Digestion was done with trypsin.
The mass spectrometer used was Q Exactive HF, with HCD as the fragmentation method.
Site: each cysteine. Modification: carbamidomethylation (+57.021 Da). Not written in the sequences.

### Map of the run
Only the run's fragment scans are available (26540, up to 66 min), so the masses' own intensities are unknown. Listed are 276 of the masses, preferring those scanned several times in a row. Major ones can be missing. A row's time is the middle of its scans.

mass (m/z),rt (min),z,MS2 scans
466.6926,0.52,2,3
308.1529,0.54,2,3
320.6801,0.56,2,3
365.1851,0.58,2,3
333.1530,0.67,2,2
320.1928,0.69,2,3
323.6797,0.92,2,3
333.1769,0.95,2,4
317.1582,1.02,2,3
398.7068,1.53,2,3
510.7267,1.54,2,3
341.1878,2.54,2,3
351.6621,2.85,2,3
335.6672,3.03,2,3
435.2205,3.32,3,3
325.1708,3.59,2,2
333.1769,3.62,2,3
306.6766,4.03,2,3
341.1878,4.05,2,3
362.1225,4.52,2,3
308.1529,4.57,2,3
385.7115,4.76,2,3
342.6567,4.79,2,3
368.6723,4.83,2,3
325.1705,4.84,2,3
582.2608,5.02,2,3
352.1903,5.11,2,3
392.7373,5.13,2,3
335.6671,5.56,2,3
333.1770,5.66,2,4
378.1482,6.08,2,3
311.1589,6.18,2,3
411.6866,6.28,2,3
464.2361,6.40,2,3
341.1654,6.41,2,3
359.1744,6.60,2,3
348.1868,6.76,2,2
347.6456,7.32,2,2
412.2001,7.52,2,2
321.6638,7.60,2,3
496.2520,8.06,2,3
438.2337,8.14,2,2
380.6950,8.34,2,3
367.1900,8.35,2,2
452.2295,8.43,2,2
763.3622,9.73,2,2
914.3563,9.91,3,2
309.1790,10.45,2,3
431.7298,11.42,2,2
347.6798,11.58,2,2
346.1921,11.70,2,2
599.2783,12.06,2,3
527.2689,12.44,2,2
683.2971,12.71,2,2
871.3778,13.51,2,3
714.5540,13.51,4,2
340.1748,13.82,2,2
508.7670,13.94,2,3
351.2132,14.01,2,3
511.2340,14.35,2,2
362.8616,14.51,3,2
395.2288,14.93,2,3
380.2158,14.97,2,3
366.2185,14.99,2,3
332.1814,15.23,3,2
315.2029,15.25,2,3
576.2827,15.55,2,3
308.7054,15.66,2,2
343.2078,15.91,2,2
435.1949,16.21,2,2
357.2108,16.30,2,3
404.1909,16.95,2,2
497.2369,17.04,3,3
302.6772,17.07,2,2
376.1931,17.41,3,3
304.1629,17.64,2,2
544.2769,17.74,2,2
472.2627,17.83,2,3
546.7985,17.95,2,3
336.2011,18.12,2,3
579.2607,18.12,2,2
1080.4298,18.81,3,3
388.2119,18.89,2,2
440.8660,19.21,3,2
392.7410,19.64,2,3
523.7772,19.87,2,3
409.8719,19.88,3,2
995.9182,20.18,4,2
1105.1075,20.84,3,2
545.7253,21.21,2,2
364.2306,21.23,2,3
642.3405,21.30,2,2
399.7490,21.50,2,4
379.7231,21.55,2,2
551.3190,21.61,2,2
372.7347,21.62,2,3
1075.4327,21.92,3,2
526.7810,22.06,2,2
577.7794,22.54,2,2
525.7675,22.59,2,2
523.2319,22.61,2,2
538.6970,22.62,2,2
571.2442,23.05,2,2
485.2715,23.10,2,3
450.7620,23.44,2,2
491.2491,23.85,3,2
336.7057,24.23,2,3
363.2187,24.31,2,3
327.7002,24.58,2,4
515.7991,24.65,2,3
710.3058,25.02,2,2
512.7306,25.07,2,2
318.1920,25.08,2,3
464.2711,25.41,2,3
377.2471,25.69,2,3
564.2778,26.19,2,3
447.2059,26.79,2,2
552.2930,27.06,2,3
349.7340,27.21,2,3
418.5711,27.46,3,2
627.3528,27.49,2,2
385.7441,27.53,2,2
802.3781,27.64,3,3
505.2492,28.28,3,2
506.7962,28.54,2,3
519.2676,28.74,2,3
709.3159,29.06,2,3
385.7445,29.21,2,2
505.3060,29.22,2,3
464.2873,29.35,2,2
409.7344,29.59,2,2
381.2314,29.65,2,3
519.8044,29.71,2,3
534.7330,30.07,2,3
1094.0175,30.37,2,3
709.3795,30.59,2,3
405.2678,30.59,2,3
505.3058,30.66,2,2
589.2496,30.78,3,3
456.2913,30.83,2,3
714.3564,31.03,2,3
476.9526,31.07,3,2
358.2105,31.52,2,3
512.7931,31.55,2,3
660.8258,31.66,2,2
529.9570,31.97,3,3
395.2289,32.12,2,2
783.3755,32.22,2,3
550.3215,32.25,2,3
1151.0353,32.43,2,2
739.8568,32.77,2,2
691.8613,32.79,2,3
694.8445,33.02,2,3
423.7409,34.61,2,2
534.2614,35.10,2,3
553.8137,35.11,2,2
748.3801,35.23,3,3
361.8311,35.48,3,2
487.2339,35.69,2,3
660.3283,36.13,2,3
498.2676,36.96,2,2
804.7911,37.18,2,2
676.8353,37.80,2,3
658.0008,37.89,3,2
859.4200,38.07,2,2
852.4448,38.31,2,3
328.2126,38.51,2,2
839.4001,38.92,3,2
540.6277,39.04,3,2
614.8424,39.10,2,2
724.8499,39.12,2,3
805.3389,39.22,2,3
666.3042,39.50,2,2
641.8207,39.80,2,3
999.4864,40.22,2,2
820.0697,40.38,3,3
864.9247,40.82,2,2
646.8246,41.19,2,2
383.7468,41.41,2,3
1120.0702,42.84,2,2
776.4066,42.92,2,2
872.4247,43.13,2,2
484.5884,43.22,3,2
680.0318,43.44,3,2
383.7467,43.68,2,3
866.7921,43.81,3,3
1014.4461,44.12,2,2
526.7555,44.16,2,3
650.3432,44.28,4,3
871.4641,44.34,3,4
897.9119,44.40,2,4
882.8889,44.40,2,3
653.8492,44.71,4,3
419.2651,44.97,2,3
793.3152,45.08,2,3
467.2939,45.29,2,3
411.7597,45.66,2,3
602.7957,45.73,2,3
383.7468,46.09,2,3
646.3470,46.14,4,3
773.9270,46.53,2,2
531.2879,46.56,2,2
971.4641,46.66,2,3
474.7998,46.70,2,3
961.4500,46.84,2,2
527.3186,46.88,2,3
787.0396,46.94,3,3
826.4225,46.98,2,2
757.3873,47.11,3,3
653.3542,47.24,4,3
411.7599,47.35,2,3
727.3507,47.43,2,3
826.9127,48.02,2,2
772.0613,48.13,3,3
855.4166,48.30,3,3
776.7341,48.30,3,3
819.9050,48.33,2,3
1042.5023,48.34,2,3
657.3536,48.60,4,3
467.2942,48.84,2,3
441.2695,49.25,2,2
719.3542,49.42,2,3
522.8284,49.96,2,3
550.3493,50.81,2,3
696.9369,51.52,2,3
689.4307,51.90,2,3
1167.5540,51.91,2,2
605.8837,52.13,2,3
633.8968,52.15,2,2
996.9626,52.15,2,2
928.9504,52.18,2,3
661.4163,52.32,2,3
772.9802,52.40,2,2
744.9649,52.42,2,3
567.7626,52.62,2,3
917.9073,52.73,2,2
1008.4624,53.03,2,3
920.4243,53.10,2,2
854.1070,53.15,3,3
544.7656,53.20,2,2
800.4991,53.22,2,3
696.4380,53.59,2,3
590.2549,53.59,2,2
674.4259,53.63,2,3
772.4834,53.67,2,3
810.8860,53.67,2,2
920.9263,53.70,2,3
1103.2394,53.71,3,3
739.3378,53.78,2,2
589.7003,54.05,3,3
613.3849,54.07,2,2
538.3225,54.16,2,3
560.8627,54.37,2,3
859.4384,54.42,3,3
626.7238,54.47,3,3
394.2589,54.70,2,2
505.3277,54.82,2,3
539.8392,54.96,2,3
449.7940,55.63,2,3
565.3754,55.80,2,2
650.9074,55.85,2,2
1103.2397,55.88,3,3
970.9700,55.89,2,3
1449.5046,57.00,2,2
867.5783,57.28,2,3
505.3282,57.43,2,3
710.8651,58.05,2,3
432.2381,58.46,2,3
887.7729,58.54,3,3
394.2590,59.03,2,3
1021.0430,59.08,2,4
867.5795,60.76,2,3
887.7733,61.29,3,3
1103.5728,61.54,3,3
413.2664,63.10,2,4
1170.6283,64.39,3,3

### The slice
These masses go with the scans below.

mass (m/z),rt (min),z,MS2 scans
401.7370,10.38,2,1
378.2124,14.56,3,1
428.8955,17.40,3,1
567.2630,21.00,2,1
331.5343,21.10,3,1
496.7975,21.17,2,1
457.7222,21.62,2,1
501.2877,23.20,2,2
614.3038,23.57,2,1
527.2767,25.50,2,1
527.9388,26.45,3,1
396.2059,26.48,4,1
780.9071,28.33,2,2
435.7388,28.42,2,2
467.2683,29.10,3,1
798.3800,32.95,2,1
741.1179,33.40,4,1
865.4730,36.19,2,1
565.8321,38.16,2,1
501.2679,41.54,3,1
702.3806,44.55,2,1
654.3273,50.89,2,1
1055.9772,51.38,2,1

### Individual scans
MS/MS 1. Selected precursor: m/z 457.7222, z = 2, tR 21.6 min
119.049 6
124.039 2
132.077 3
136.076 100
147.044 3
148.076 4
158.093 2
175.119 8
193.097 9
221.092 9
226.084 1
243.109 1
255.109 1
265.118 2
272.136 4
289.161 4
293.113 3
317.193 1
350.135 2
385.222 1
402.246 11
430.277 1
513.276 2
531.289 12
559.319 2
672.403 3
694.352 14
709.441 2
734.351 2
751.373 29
Hits:
1. YGYEINR, probability 99%
Fragment assignments: [(136.08, "imm. Y"), (158.09, "y1-NH3"), (175.12, "y1"), (193.10, "a2"), (221.09, "b2"), (265.12, "internal YE-CO"), (272.14, "y2-NH3"), (289.16, "y2"), (293.11, "internal YE"), (350.14, "internal GYE"), (385.22, "y3-NH3"), (402.25, "y3"), (513.28, "y4-H2O"), (531.29, "y4"), (694.35, "y5"), (734.35, "y6-NH3"), (751.37, "y6")]

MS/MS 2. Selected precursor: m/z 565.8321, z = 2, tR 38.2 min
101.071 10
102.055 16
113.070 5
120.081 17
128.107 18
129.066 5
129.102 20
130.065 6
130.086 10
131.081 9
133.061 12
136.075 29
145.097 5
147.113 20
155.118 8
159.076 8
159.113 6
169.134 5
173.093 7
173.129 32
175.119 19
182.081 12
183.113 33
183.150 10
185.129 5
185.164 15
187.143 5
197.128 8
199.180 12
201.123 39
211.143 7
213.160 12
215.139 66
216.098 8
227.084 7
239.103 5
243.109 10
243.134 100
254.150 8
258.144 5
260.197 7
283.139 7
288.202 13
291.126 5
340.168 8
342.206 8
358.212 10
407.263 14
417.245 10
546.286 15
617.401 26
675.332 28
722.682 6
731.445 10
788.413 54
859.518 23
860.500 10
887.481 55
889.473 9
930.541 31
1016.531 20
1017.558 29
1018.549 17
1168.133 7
Hits:
1. LSAGANPIFLK, probability 99%
Fragment assignments: [(120.08, "imm. F"), (129.10, "y1-H2O"), (130.09, "y1-NH3"), (147.11, "y1"), (173.13, "a2"), (183.11, "b2-H2O"), (201.12, "b2"), (216.10, "internal SAG"), (243.11, "internal GAN"), (254.15, "b3-H2O"), (260.20, "y2"), (283.14, "internal ANP"), (358.21, "internal PIF"), (407.26, "y3"), (617.40, "y5"), (731.45, "y6"), (930.54, "y9")]

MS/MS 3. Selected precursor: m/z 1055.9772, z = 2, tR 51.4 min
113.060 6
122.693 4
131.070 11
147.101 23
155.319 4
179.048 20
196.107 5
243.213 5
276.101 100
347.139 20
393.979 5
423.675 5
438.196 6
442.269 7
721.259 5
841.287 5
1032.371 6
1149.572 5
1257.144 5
Hits:
1. ELSM(ox)DEFWALNVEAIAPC, probability 60%
Fragment assignments: [(179.05, "y1"), (276.10, "y2"), (347.14, "y3"), (721.26, "b6")]

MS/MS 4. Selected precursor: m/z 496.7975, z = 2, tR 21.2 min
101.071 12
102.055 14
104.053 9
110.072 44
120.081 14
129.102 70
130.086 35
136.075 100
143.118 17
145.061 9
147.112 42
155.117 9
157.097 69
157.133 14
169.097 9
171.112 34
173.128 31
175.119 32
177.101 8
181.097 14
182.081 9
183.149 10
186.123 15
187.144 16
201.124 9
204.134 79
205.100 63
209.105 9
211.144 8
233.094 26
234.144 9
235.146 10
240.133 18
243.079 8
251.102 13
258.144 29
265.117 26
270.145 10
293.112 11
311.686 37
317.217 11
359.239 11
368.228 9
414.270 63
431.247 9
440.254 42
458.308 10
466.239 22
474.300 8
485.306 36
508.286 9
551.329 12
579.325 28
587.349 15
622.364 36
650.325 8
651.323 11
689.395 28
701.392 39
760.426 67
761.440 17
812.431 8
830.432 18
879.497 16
Hits:
1. LGSIHAPIGK, probability 99%
Fragment assignments: [(110.07, "imm. H"), (129.10, "y1-H2O"), (130.09, "y1-NH3"), (143.12, "a2"), (147.11, "y1"), (171.11, "b2"), (186.12, "y2-H2O"), (204.13, "y2"), (240.13, "b3-H2O"), (258.14, "b3"), (311.69, "y6^2+"), (317.22, "y3"), (368.23, "y7^2+"), (414.27, "y4"), (431.25, "y9-H2O^2+"), (440.25, "y9^2+"), (485.31, "y5"), (508.29, "b5"), (551.33, "a6"), (579.33, "b6"), (622.36, "y6"), (879.50, "y9")]
Likely also present: YENEVALR [z=2] - y1 175.12, b2 293.11, y3 359.24, y4 458.31, y5 587.35, y6 701.39, y7 830.43

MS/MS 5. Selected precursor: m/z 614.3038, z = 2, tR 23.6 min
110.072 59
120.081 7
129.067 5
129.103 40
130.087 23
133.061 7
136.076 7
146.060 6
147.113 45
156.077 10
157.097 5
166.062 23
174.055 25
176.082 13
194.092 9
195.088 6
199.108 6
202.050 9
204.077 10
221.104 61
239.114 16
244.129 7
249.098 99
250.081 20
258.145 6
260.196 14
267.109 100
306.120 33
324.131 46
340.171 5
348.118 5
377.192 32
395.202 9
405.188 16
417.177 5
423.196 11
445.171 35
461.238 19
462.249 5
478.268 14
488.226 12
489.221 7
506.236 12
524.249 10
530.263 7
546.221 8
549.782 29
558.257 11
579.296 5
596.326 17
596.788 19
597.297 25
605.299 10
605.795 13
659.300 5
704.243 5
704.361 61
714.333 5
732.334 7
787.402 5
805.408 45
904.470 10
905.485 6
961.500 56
Hits:
1. EHGVTPEW(diox)IK, probability 90%
Fragment assignments: [(110.07, "imm. H"), (129.10, "y1-H2O"), (130.09, "y1-NH3"), (147.11, "y1"), (157.10, "internal GV"), (195.09, "internal HG"), (199.11, "internal TP"), (239.11, "a2"), (249.10, "b2-H2O"), (258.15, "internal GVT"), (260.20, "y2"), (267.11, "b2"), (306.12, "b3-H2O"), (324.13, "b3"), (348.12, "internal EW(diox)"), (395.20, "a4"), (405.19, "b4-H2O"), (423.20, "b4"), (445.17, "internal PEW(diox)"), (461.24, "y3-NH3"), (478.27, "y3"), (506.24, "b5-H2O"), (524.25, "b5"), (546.22, "internal TPEW(diox)"), (549.78, "y9^2+"), (558.26, "internal PEW(diox)I"), (605.30, "p-H2O^2+"), (605.80, "p-NH3^2+"), (704.36, "y5"), (732.33, "b7-H2O"), (787.40, "y6-H2O"), (805.41, "y6"), (904.47, "y7"), (961.50, "y8")]

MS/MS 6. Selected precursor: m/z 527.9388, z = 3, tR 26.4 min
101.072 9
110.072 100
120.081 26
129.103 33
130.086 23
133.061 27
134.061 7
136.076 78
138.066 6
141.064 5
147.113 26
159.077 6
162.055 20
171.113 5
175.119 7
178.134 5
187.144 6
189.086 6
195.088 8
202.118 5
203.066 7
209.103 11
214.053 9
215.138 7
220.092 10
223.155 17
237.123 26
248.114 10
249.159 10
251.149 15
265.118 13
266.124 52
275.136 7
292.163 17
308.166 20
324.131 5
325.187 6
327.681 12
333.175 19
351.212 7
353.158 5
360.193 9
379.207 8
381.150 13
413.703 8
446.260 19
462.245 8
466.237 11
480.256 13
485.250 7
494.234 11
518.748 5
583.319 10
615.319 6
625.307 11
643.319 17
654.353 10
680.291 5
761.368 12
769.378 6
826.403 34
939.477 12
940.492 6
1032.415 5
Hits:
1. AGHLTYLGDAHIGEK, probability 99%
Fragment assignments: [(101.07, "a2"), (110.07, "imm. H"), (129.10, "y1-H2O"), (130.09, "y1-NH3"), (136.08, "imm. Y"), (147.11, "y1"), (171.11, "internal LG"), (187.14, "internal LT-CO"), (195.09, "internal GH"), (209.10, "internal AH"), (215.14, "internal LT"), (223.16, "internal HL-CO"), (237.12, "internal TY-CO"), (248.11, "b3-H2O"), (251.15, "internal HL"), (265.12, "internal TY"), (266.12, "b3"), (292.16, "y5^2+"), (324.13, "internal DAH"), (327.68, "y6^2+"), (333.18, "y3"), (351.21, "a4"), (379.21, "b4"), (381.15, "internal GDAH"), (413.70, "y8^2+"), (446.26, "y4"), (462.25, "b5-H2O"), (480.26, "b5"), (485.25, "y13^3+"), (583.32, "y5"), (615.32, "a6"), (643.32, "b6"), (654.35, "y6"), (769.38, "y7"), (826.40, "y8"), (939.48, "y9")]

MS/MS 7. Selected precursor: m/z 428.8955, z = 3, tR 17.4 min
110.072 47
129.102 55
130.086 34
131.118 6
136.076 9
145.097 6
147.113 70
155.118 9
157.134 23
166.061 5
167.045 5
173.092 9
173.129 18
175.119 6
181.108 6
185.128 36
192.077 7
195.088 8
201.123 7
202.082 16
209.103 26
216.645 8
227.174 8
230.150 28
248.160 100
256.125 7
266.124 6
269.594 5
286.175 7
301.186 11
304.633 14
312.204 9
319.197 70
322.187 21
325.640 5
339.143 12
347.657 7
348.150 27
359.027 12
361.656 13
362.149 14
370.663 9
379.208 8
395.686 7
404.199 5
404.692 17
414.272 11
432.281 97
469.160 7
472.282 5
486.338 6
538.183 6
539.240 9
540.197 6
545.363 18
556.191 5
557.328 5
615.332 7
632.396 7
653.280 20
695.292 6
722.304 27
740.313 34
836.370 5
Hits:
1. IAHGCNSILATK, probability 99%
Fragment assignments: [(110.07, "imm. H"), (129.10, "y1-H2O"), (130.09, "y1-NH3"), (145.10, "internal AT-CO"), (147.11, "y1"), (157.13, "a2"), (173.09, "internal AT"), (173.13, "internal SI-CO"), (181.11, "internal AH-CO"), (185.13, "b2"), (195.09, "internal HG"), (201.12, "internal SI"), (202.08, "internal NS"), (209.10, "internal AH"), (216.65, "y4^2+"), (227.17, "internal IL"), (230.15, "y2-H2O"), (248.16, "y2"), (266.12, "internal AHG"), (286.18, "internal LAT"), (301.19, "y3-H2O"), (319.20, "y3"), (322.19, "b3"), (361.66, "b7-H2O^2+"), (362.15, "b7-NH3^2+"), (370.66, "b7^2+"), (379.21, "b4"), (414.27, "y4-H2O"), (432.28, "y4"), (469.16, "internal HGCN"), (539.24, "b5"), (545.36, "y5"), (632.40, "y6"), (653.28, "b6"), (722.30, "b7-H2O"), (740.31, "b7"), (836.37, "b8-NH3")]

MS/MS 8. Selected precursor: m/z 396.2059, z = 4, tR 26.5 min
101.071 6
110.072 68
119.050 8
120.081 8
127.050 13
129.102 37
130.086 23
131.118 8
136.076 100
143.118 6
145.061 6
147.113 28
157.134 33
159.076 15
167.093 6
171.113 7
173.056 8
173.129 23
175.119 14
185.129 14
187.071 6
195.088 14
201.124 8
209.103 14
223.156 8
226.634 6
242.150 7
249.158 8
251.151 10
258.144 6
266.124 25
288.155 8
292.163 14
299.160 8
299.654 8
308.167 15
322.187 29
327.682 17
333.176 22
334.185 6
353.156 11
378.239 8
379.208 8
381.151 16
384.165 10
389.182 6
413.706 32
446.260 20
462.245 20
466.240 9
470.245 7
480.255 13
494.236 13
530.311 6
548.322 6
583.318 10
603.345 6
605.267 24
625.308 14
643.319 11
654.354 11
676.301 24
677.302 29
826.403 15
The same neutral mass as scan 6, at another charge and at about the same time. The peaks in common include that scan's y3, y4, y5, y5^2+, y6, y6^2+, y8 and y8^2+.
Hits:
1. AGHLTYLGDAHIGEK, probability 99%
Fragment assignments: [(101.07, "a2"), (110.07, "imm. H"), (129.10, "y1-H2O"), (130.09, "y1-NH3"), (136.08, "imm. Y"), (143.12, "internal LG-CO"), (145.06, "internal GD-CO"), (147.11, "y1"), (159.08, "internal DA-CO"), (167.09, "y3^2+"), (171.11, "internal LG"), (173.06, "internal GD"), (187.07, "internal DA"), (195.09, "internal GH"), (209.10, "internal AH"), (223.16, "internal HL-CO"), (251.15, "internal HL"), (258.14, "y2-H2O"), (266.12, "b3"), (292.16, "y5^2+"), (322.19, "internal AHI"), (327.68, "y6^2+"), (333.18, "y3"), (379.21, "b4"), (381.15, "internal GDAH"), (413.71, "y8^2+"), (446.26, "y4"), (462.25, "b5-H2O"), (470.25, "y9^2+"), (480.26, "b5"), (583.32, "y5"), (643.32, "b6"), (654.35, "y6"), (826.40, "y8")]

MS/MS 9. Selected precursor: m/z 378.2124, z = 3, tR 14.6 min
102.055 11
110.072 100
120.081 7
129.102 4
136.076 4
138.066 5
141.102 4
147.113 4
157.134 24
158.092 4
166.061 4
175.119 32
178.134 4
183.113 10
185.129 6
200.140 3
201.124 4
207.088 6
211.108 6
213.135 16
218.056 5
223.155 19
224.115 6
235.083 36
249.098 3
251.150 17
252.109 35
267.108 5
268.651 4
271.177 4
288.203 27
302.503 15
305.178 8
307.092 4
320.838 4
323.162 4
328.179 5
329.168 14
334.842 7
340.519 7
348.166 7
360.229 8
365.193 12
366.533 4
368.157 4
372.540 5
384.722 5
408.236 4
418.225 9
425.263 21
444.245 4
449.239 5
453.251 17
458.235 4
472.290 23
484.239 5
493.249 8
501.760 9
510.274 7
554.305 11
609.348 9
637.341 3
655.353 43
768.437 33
Hits:
1. INHLTEHLR, probability 99%
Fragment assignments: [(102.06, "imm. E"), (110.07, "imm. H"), (158.09, "y1-NH3"), (175.12, "y1"), (200.14, "a2"), (211.11, "b2-NH3"), (213.14, "y3^2+"), (223.16, "internal HL-CO"), (224.12, "internal NH-CO"), (249.10, "internal EH-H2O"), (251.15, "internal HL"), (252.11, "internal NH"), (267.11, "internal EH"), (268.65, "y4-H2O^2+"), (271.18, "y2-NH3"), (288.20, "y2"), (302.50, "y7^3+"), (328.18, "y5^2+"), (340.52, "y8^3+"), (348.17, "b3-NH3"), (365.19, "b3"), (368.16, "internal TEH"), (372.54, "p-NH3^3+"), (384.72, "y6^2+"), (408.24, "y3-NH3"), (425.26, "y3"), (444.25, "y7-H2O^2+"), (453.25, "y7^2+"), (501.76, "y8-NH3^2+"), (510.27, "y8^2+"), (554.31, "y4"), (637.34, "y5-H2O"), (655.35, "y5"), (768.44, "y6")]

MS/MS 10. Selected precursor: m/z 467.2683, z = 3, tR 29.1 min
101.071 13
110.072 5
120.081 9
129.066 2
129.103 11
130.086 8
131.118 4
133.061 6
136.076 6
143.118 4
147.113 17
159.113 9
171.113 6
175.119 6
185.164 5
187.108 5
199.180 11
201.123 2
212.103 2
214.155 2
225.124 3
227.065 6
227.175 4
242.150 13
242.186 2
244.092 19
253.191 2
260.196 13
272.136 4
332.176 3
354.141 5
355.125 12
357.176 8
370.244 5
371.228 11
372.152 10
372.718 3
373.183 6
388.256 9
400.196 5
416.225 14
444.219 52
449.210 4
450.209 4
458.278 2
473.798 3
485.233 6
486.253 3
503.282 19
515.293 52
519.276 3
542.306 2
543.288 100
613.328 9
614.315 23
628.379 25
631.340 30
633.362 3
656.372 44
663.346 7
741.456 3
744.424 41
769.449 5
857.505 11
Hits:
1. RDTAVILQDQLK, probability 99%
Fragment assignments: [(101.07, "imm. Q"), (129.10, "y1-H2O"), (130.09, "y1-NH3"), (143.12, "internal AV-CO"), (147.11, "y1"), (171.11, "internal AV"), (199.18, "internal IL-CO"), (214.16, "internal LQ-CO"), (227.18, "internal IL"), (242.15, "internal LQ"), (242.19, "y2-H2O"), (244.09, "internal QD"), (260.20, "y2"), (272.14, "b2"), (357.18, "internal LQD"), (370.24, "y3-H2O"), (371.23, "y3-NH3"), (372.15, "internal QDQ"), (372.72, "y6^2+"), (373.18, "b3"), (388.26, "y3"), (416.23, "a4"), (444.22, "b4"), (485.23, "internal LQDQ"), (486.25, "y4-NH3"), (503.28, "y4"), (515.29, "a5"), (543.29, "b5"), (613.33, "y5-H2O"), (614.32, "y5-NH3"), (628.38, "a6"), (631.34, "y5"), (656.37, "b6"), (741.46, "a7"), (744.42, "y6"), (769.45, "b7"), (857.51, "y7")]

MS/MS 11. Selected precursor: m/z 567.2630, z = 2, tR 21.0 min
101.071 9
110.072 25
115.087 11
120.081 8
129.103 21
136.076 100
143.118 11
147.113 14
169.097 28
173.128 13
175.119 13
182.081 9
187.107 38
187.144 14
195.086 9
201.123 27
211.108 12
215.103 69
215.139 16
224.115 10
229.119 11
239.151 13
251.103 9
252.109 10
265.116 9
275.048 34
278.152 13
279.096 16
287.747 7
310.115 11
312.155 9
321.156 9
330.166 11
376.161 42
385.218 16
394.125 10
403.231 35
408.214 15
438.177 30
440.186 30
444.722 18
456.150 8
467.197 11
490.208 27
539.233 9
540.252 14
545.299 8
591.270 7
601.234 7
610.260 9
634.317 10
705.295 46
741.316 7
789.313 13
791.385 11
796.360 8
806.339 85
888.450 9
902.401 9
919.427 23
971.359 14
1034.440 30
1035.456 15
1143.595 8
Hits:
1. VDITSQNHGY, probability 99%
Fragment assignments: [(101.07, "imm. Q"), (110.07, "imm. H"), (136.08, "imm. Y"), (182.08, "y1"), (187.11, "a2"), (187.14, "internal IT-CO"), (195.09, "internal HG"), (201.12, "internal DI-CO"), (215.10, "b2"), (215.14, "internal IT"), (224.12, "internal NH-CO"), (229.12, "internal DI"), (252.11, "internal NH"), (312.16, "internal DIT-H2O"), (330.17, "internal DIT"), (376.16, "y3"), (467.20, "internal SQNH"), (490.21, "y4"), (601.23, "y5-NH3"), (705.30, "y6"), (789.31, "y7-NH3"), (806.34, "y7"), (902.40, "y8-NH3"), (919.43, "y8")]

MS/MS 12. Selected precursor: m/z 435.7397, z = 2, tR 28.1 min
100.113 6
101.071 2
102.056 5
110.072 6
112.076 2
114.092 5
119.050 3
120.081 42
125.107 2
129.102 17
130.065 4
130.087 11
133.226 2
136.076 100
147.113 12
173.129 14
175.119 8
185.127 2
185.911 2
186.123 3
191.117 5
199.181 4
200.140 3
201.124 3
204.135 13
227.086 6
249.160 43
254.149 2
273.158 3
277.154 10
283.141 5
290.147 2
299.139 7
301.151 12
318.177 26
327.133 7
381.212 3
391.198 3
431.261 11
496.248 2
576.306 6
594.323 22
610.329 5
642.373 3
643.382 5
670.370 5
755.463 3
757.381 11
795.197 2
Hits:
1. LYYLNGK, probability 99%
Fragment assignments: [(129.10, "y1-H2O"), (130.09, "y1-NH3"), (136.08, "imm. Y"), (147.11, "y1"), (186.12, "y2-H2O"), (204.14, "y2"), (249.16, "a2"), (277.15, "b2"), (299.14, "internal YY-CO"), (301.15, "y3-NH3"), (318.18, "y3"), (327.13, "internal YY"), (391.20, "internal YLN"), (431.26, "y4"), (594.32, "y5"), (757.38, "y6")]

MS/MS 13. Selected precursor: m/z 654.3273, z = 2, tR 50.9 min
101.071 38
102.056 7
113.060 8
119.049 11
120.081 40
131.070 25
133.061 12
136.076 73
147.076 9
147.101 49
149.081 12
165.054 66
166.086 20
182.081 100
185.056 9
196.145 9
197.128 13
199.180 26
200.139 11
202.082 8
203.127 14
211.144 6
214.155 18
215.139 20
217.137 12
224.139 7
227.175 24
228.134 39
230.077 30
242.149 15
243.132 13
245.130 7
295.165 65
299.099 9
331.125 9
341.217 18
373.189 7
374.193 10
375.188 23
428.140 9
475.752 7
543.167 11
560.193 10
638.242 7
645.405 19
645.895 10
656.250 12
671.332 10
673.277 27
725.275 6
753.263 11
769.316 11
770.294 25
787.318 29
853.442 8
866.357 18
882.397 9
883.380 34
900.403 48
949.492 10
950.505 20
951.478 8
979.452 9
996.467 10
Hits:
1. DNSENLNILLY, probability 99%
Fragment assignments: [(102.06, "imm. E"), (136.08, "imm. Y"), (182.08, "y1"), (199.18, "internal IL-CO"), (200.14, "internal NL-CO"), (202.08, "a2"), (227.18, "internal IL"), (228.13, "internal NL"), (230.08, "b2"), (295.17, "y2"), (299.10, "b3-H2O"), (331.13, "internal NSE"), (341.22, "internal LNI"), (428.14, "b4-H2O"), (543.17, "b5-NH3"), (560.19, "b5"), (656.25, "b6-NH3"), (673.28, "b6"), (769.32, "b7-H2O"), (770.29, "b7-NH3"), (787.32, "b7"), (882.40, "b8-H2O"), (883.38, "b8-NH3"), (900.40, "b8"), (996.47, "b9-NH3")]

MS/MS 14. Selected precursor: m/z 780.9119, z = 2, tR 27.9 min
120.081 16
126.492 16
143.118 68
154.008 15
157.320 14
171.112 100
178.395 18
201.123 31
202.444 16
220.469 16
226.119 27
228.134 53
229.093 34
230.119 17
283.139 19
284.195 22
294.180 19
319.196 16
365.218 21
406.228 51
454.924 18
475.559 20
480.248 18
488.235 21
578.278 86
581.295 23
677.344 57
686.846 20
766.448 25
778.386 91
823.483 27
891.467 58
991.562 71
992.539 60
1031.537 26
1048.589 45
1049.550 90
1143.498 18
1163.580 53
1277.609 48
Hits: no peptide assigned

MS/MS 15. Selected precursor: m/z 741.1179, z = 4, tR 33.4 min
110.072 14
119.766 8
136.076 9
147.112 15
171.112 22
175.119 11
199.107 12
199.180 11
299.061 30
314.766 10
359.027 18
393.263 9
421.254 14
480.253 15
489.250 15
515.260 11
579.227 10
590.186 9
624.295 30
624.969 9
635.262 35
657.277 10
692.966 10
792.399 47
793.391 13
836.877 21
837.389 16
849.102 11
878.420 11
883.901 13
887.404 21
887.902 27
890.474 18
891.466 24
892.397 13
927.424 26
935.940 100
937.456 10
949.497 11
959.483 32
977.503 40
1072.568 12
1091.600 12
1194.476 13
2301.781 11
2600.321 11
Hits:
1. VLAHPASVDSIPTSANQEDHVSMGTIGAR at M+1, probability 90%
Fragment assignments: [(110.07, "imm. H"), (171.11, "internal IG"), (175.12, "y1"), (199.11, "internal PT"), (421.25, "b4"), (480.25, "b10-H2O^2+"), (489.25, "b10^2+"), (624.30, "y18^3+"), (792.40, "y8"), (836.88, "y16^2+"), (878.42, "y17-H2O^2+"), (887.40, "y17^2+"), (887.90, "y17^2+ 13C"), (890.47, "b9"), (891.47, "y9"), (927.42, "y18-NH3^2+"), (935.94, "y18^2+"), (959.48, "b10-H2O"), (977.50, "b10"), (1072.57, "b11-H2O")]

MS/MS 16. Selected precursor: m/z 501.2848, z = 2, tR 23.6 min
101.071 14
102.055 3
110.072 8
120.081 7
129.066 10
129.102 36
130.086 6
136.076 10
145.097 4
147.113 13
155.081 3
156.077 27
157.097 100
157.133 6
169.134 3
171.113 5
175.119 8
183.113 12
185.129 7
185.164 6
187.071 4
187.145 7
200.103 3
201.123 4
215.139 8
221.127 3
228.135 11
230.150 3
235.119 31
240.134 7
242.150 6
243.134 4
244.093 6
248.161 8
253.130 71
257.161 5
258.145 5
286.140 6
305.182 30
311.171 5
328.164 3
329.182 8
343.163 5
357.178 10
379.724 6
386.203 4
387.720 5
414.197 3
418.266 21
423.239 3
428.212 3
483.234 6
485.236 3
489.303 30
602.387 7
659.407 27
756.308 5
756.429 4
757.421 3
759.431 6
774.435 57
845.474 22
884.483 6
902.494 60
Hits:
1. VGAN(deam)GIALGTK, probability 99%
Fragment assignments: [(101.07, "internal GA-CO"), (129.07, "internal GA"), (129.10, "a2"), (130.09, "y1-NH3"), (147.11, "y1"), (157.10, "b2"), (157.13, "internal IA-CO"), (171.11, "internal GI"), (185.13, "internal IA"), (187.07, "internal AN(deam)"), (228.14, "b3"), (230.15, "y2-H2O"), (242.15, "internal GIA"), (244.09, "internal GAN(deam)"), (248.16, "y2"), (286.14, "internal N(deam)GI"), (305.18, "y3"), (343.16, "b4"), (357.18, "internal AN(deam)GI"), (387.72, "y8^2+"), (418.27, "y4"), (423.24, "y9^2+"), (489.30, "y5"), (602.39, "y6"), (659.41, "y7"), (756.43, "y8-H2O"), (774.44, "y8"), (845.47, "y9"), (884.48, "y10-H2O"), (902.49, "y10")]

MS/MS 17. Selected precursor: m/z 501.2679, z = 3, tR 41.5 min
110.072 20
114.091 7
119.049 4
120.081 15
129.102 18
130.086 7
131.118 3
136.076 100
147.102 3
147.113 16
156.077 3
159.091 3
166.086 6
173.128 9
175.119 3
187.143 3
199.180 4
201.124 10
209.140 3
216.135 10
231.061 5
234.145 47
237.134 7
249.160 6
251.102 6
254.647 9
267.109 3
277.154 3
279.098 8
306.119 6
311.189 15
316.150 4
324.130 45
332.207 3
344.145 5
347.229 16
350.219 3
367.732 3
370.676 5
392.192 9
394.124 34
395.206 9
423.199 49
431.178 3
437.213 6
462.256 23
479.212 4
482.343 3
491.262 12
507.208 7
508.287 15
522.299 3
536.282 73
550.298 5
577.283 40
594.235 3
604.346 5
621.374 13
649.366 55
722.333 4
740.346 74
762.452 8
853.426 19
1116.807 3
Hits:
1. GEHVLIIYDDLSK, probability 99%
Fragment assignments: [(110.07, "imm. H"), (129.10, "y1-H2O"), (130.09, "y1-NH3"), (136.08, "imm. Y"), (147.11, "y1"), (173.13, "internal LS-CO"), (201.12, "internal LS"), (209.14, "internal HV-CO"), (216.14, "y2-H2O"), (231.06, "internal DD"), (234.15, "y2"), (237.13, "internal HV"), (249.16, "internal IY-CO"), (251.10, "internal YD-CO"), (267.11, "internal EH"), (277.15, "internal IY"), (279.10, "internal YD"), (306.12, "b3-H2O"), (316.15, "internal DLS"), (324.13, "b3"), (344.15, "internal DDL"), (347.23, "y3"), (350.22, "internal HVL"), (370.68, "y6^2+"), (394.12, "internal YDD"), (395.21, "a4"), (423.20, "b4"), (431.18, "internal DDLS"), (462.26, "y4"), (507.21, "internal IYDD"), (508.29, "a5"), (536.28, "b5"), (577.28, "y5"), (621.37, "a6"), (649.37, "b6"), (722.33, "y6-H2O"), (740.35, "y6"), (762.45, "b7"), (853.43, "y7")]

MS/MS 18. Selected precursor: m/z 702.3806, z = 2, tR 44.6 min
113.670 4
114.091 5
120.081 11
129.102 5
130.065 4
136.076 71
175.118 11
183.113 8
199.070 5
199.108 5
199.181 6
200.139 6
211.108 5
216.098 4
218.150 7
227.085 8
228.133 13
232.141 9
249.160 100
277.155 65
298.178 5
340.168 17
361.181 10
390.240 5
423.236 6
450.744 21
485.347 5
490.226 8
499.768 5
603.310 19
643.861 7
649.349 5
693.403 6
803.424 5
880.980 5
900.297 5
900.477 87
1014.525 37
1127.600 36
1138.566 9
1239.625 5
Hits:
1. YIINPTVLEEGR, probability 99%
Fragment assignments: [(136.08, "imm. Y"), (175.12, "y1"), (199.11, "internal PT"), (200.14, "internal IN-CO"), (228.13, "internal IN"), (232.14, "y2"), (249.16, "a2"), (277.16, "b2"), (298.18, "internal PTV"), (361.18, "y3"), (390.24, "b3"), (450.74, "y8^2+"), (490.23, "y4"), (603.31, "y5"), (803.42, "y7"), (900.48, "y8"), (1014.53, "y9"), (1127.60, "y10")]

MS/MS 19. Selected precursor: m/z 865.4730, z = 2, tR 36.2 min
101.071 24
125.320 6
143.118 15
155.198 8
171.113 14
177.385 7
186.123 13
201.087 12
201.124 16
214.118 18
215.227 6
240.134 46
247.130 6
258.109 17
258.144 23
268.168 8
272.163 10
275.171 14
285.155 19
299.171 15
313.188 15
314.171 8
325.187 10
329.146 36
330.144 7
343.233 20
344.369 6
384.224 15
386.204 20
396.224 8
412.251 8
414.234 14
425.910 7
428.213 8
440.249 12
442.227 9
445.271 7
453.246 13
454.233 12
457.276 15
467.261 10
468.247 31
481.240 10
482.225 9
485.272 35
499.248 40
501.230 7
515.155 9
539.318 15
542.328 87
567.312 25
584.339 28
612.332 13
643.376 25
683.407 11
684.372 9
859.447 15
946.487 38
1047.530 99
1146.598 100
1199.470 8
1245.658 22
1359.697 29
Hits:
1. VTGLNVVTSSETPGLGAK, probability 99%
Fragment assignments: [(143.12, "internal GL-CO"), (171.11, "internal GL"), (186.12, "internal NV-CO"), (201.12, "b2"), (214.12, "internal NV"), (240.13, "b3-H2O"), (258.14, "b3"), (275.17, "y3"), (285.16, "internal GLN"), (299.17, "internal GLGA"), (313.19, "internal NVV"), (325.19, "internal PGLG"), (384.22, "internal GLNV"), (386.20, "internal TGLN"), (396.22, "internal PGLGA"), (414.23, "internal NVVT"), (445.27, "y5"), (457.28, "a5"), (467.26, "b5-H2O"), (468.25, "b5-NH3"), (485.27, "b5"), (542.33, "y6"), (567.31, "b6-NH3"), (584.34, "b6"), (643.38, "y7"), (683.41, "b7"), (859.45, "y9"), (946.49, "y10"), (1047.53, "y11"), (1146.60, "y12"), (1245.66, "y13"), (1359.70, "y14")]

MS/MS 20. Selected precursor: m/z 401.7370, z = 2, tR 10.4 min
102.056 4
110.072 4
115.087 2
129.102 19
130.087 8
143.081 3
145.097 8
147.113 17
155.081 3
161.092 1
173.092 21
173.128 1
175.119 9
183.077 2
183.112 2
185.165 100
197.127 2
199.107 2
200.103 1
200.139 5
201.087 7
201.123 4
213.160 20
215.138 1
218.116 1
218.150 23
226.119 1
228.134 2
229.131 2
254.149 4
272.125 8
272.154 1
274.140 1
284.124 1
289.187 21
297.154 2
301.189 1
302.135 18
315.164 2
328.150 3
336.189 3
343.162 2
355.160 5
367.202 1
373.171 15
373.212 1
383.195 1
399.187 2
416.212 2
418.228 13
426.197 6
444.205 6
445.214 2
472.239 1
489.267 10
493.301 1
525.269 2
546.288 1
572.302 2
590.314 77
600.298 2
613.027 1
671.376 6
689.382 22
Hits:
1. IVTAEAAK, probability 99%
Fragment assignments: [(102.06, "imm. E"), (115.09, "internal AA-CO"), (129.10, "y1-H2O"), (130.09, "y1-NH3"), (143.08, "internal AA"), (145.10, "internal TA-CO"), (147.11, "y1"), (155.08, "internal TA-H2O"), (173.09, "internal TA"), (183.08, "internal AE-H2O"), (185.17, "a2"), (200.14, "y2-H2O"), (201.09, "internal AE"), (201.12, "y2-NH3"), (213.16, "b2"), (218.15, "y2"), (272.13, "internal AEA"), (284.12, "internal TAE-H2O"), (289.19, "y3"), (302.14, "internal TAE"), (336.19, "y7-H2O^2+"), (343.16, "internal AEAA"), (373.17, "internal TAEA"), (418.23, "y4"), (472.24, "y5-NH3"), (489.27, "y5"), (572.30, "y6-H2O"), (590.31, "y6"), (671.38, "y7-H2O"), (689.38, "y7")]

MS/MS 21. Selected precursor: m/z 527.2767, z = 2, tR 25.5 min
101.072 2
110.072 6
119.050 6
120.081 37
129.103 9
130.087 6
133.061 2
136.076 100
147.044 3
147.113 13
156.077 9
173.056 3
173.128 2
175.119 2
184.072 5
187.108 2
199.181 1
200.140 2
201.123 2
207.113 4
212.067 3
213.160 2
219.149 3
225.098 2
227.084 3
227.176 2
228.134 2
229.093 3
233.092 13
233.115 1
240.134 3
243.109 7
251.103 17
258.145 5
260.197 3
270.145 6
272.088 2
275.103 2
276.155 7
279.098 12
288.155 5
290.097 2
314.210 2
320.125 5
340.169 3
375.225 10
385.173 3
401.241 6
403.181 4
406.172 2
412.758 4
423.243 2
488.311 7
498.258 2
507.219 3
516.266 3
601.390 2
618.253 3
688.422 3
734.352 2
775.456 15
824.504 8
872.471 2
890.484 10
Hits:
1. YDSSIIVEK, probability 99%
Fragment assignments: [(129.10, "y1-H2O"), (130.09, "y1-NH3"), (136.08, "imm. Y"), (147.11, "y1"), (173.13, "internal SI-CO"), (199.18, "internal II-CO"), (201.12, "internal SI"), (213.16, "internal IV"), (227.18, "internal II"), (251.10, "a2"), (258.15, "y2-H2O"), (270.15, "internal SSI-H2O"), (272.09, "internal DSS-H2O"), (276.16, "y2"), (279.10, "b2"), (288.16, "internal SSI"), (290.10, "internal DSS"), (314.21, "internal SII"), (375.23, "y3"), (401.24, "internal SSII"), (403.18, "internal DSSI"), (488.31, "y4"), (601.39, "y5"), (688.42, "y6"), (775.46, "y7"), (872.47, "y8-H2O"), (890.48, "y8")]

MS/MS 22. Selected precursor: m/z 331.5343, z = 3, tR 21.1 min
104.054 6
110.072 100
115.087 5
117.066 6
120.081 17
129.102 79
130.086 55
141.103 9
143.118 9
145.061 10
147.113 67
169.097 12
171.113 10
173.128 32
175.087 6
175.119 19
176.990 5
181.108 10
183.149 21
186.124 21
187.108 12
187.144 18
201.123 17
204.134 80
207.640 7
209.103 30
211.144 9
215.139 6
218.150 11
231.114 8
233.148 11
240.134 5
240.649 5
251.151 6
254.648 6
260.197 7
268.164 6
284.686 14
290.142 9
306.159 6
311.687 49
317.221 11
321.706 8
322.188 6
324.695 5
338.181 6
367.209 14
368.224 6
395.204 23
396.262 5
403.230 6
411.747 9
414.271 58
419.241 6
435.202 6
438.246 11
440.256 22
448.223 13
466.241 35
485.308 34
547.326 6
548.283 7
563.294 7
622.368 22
Same neutral mass as scan 4, at another charge and at about the same time. Recurring here: scan 4's y1, y2, y3, y4, y5, y6, y6^2+ and y9^2+.
Hits:
1. LGSIHAPIGK, probability 99%
Fragment assignments: [(110.07, "imm. H"), (117.07, "internal GS-CO"), (129.10, "y1-H2O"), (130.09, "y1-NH3"), (141.10, "internal AP-CO"), (143.12, "a2"), (145.06, "internal GS"), (147.11, "y1"), (169.10, "internal AP"), (171.11, "b2"), (173.13, "internal SI-CO"), (181.11, "internal HA-CO"), (183.15, "internal PI-CO"), (186.12, "y2-H2O"), (187.11, "y2-NH3"), (201.12, "internal SI"), (204.13, "y2"), (207.64, "y4^2+"), (209.10, "internal HA"), (211.14, "internal PI"), (240.13, "b3-H2O"), (251.15, "internal IH"), (254.65, "b5^2+"), (268.16, "internal PIG"), (311.69, "y6^2+"), (317.22, "y3"), (322.19, "internal IHA"), (338.18, "internal SIH"), (395.20, "internal GSIH"), (396.26, "y4-H2O"), (403.23, "y8-NH3^2+"), (411.75, "y8^2+"), (414.27, "y4"), (419.24, "internal IHAP"), (440.26, "y9^2+"), (485.31, "y5"), (622.37, "y6")]

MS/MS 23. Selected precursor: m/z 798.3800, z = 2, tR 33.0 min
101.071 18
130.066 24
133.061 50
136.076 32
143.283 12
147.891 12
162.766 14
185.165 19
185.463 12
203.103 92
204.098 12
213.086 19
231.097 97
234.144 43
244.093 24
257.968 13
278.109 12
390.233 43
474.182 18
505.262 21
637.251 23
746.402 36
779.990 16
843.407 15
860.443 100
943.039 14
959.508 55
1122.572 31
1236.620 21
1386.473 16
Hits:
1. TEENYVNGALDGVSK, probability 99%
Fragment assignments: [(136.08, "imm. Y"), (203.10, "a2"), (213.09, "b2-H2O"), (231.10, "b2"), (234.14, "y2"), (244.09, "internal EN"), (390.23, "y4"), (474.18, "b4"), (505.26, "y5"), (637.25, "b5"), (746.40, "y8"), (860.44, "y9"), (959.51, "y10"), (1122.57, "y11"), (1236.62, "y12")]

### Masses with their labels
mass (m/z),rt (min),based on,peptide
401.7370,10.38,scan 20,IVTAEAAK
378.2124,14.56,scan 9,INHLTEHLR
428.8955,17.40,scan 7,IAHGCNSILATK
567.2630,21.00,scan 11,VDITSQNHGY
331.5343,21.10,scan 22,LGSIHAPIGK
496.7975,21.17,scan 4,LGSIHAPIGK
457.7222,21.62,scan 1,YGYEINR
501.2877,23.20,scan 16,VGAN(deam)GIALGTK
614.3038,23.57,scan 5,EHGVTPEW(diox)IK
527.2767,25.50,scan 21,YDSSIIVEK
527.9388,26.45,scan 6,AGHLTYLGDAHIGEK
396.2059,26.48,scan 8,AGHLTYLGDAHIGEK
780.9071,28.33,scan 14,unknown
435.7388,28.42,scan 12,LYYLNGK
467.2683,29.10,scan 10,RDTAVILQDQLK
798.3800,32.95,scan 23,TEENYVNGALDGVSK
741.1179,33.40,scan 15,VLAHPASVDSIPTSANQEDHVSMGTIGAR at M+1
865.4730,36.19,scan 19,VTGLNVVTSSETPGLGAK
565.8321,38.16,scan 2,LSAGANPIFLK
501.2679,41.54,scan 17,GEHVLIIYDDLSK
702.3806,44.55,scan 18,YIINPTVLEEGR
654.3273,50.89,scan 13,DNSENLNILLY
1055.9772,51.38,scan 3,ELSM(ox)DEFWALNVEAIAPC (uncertain)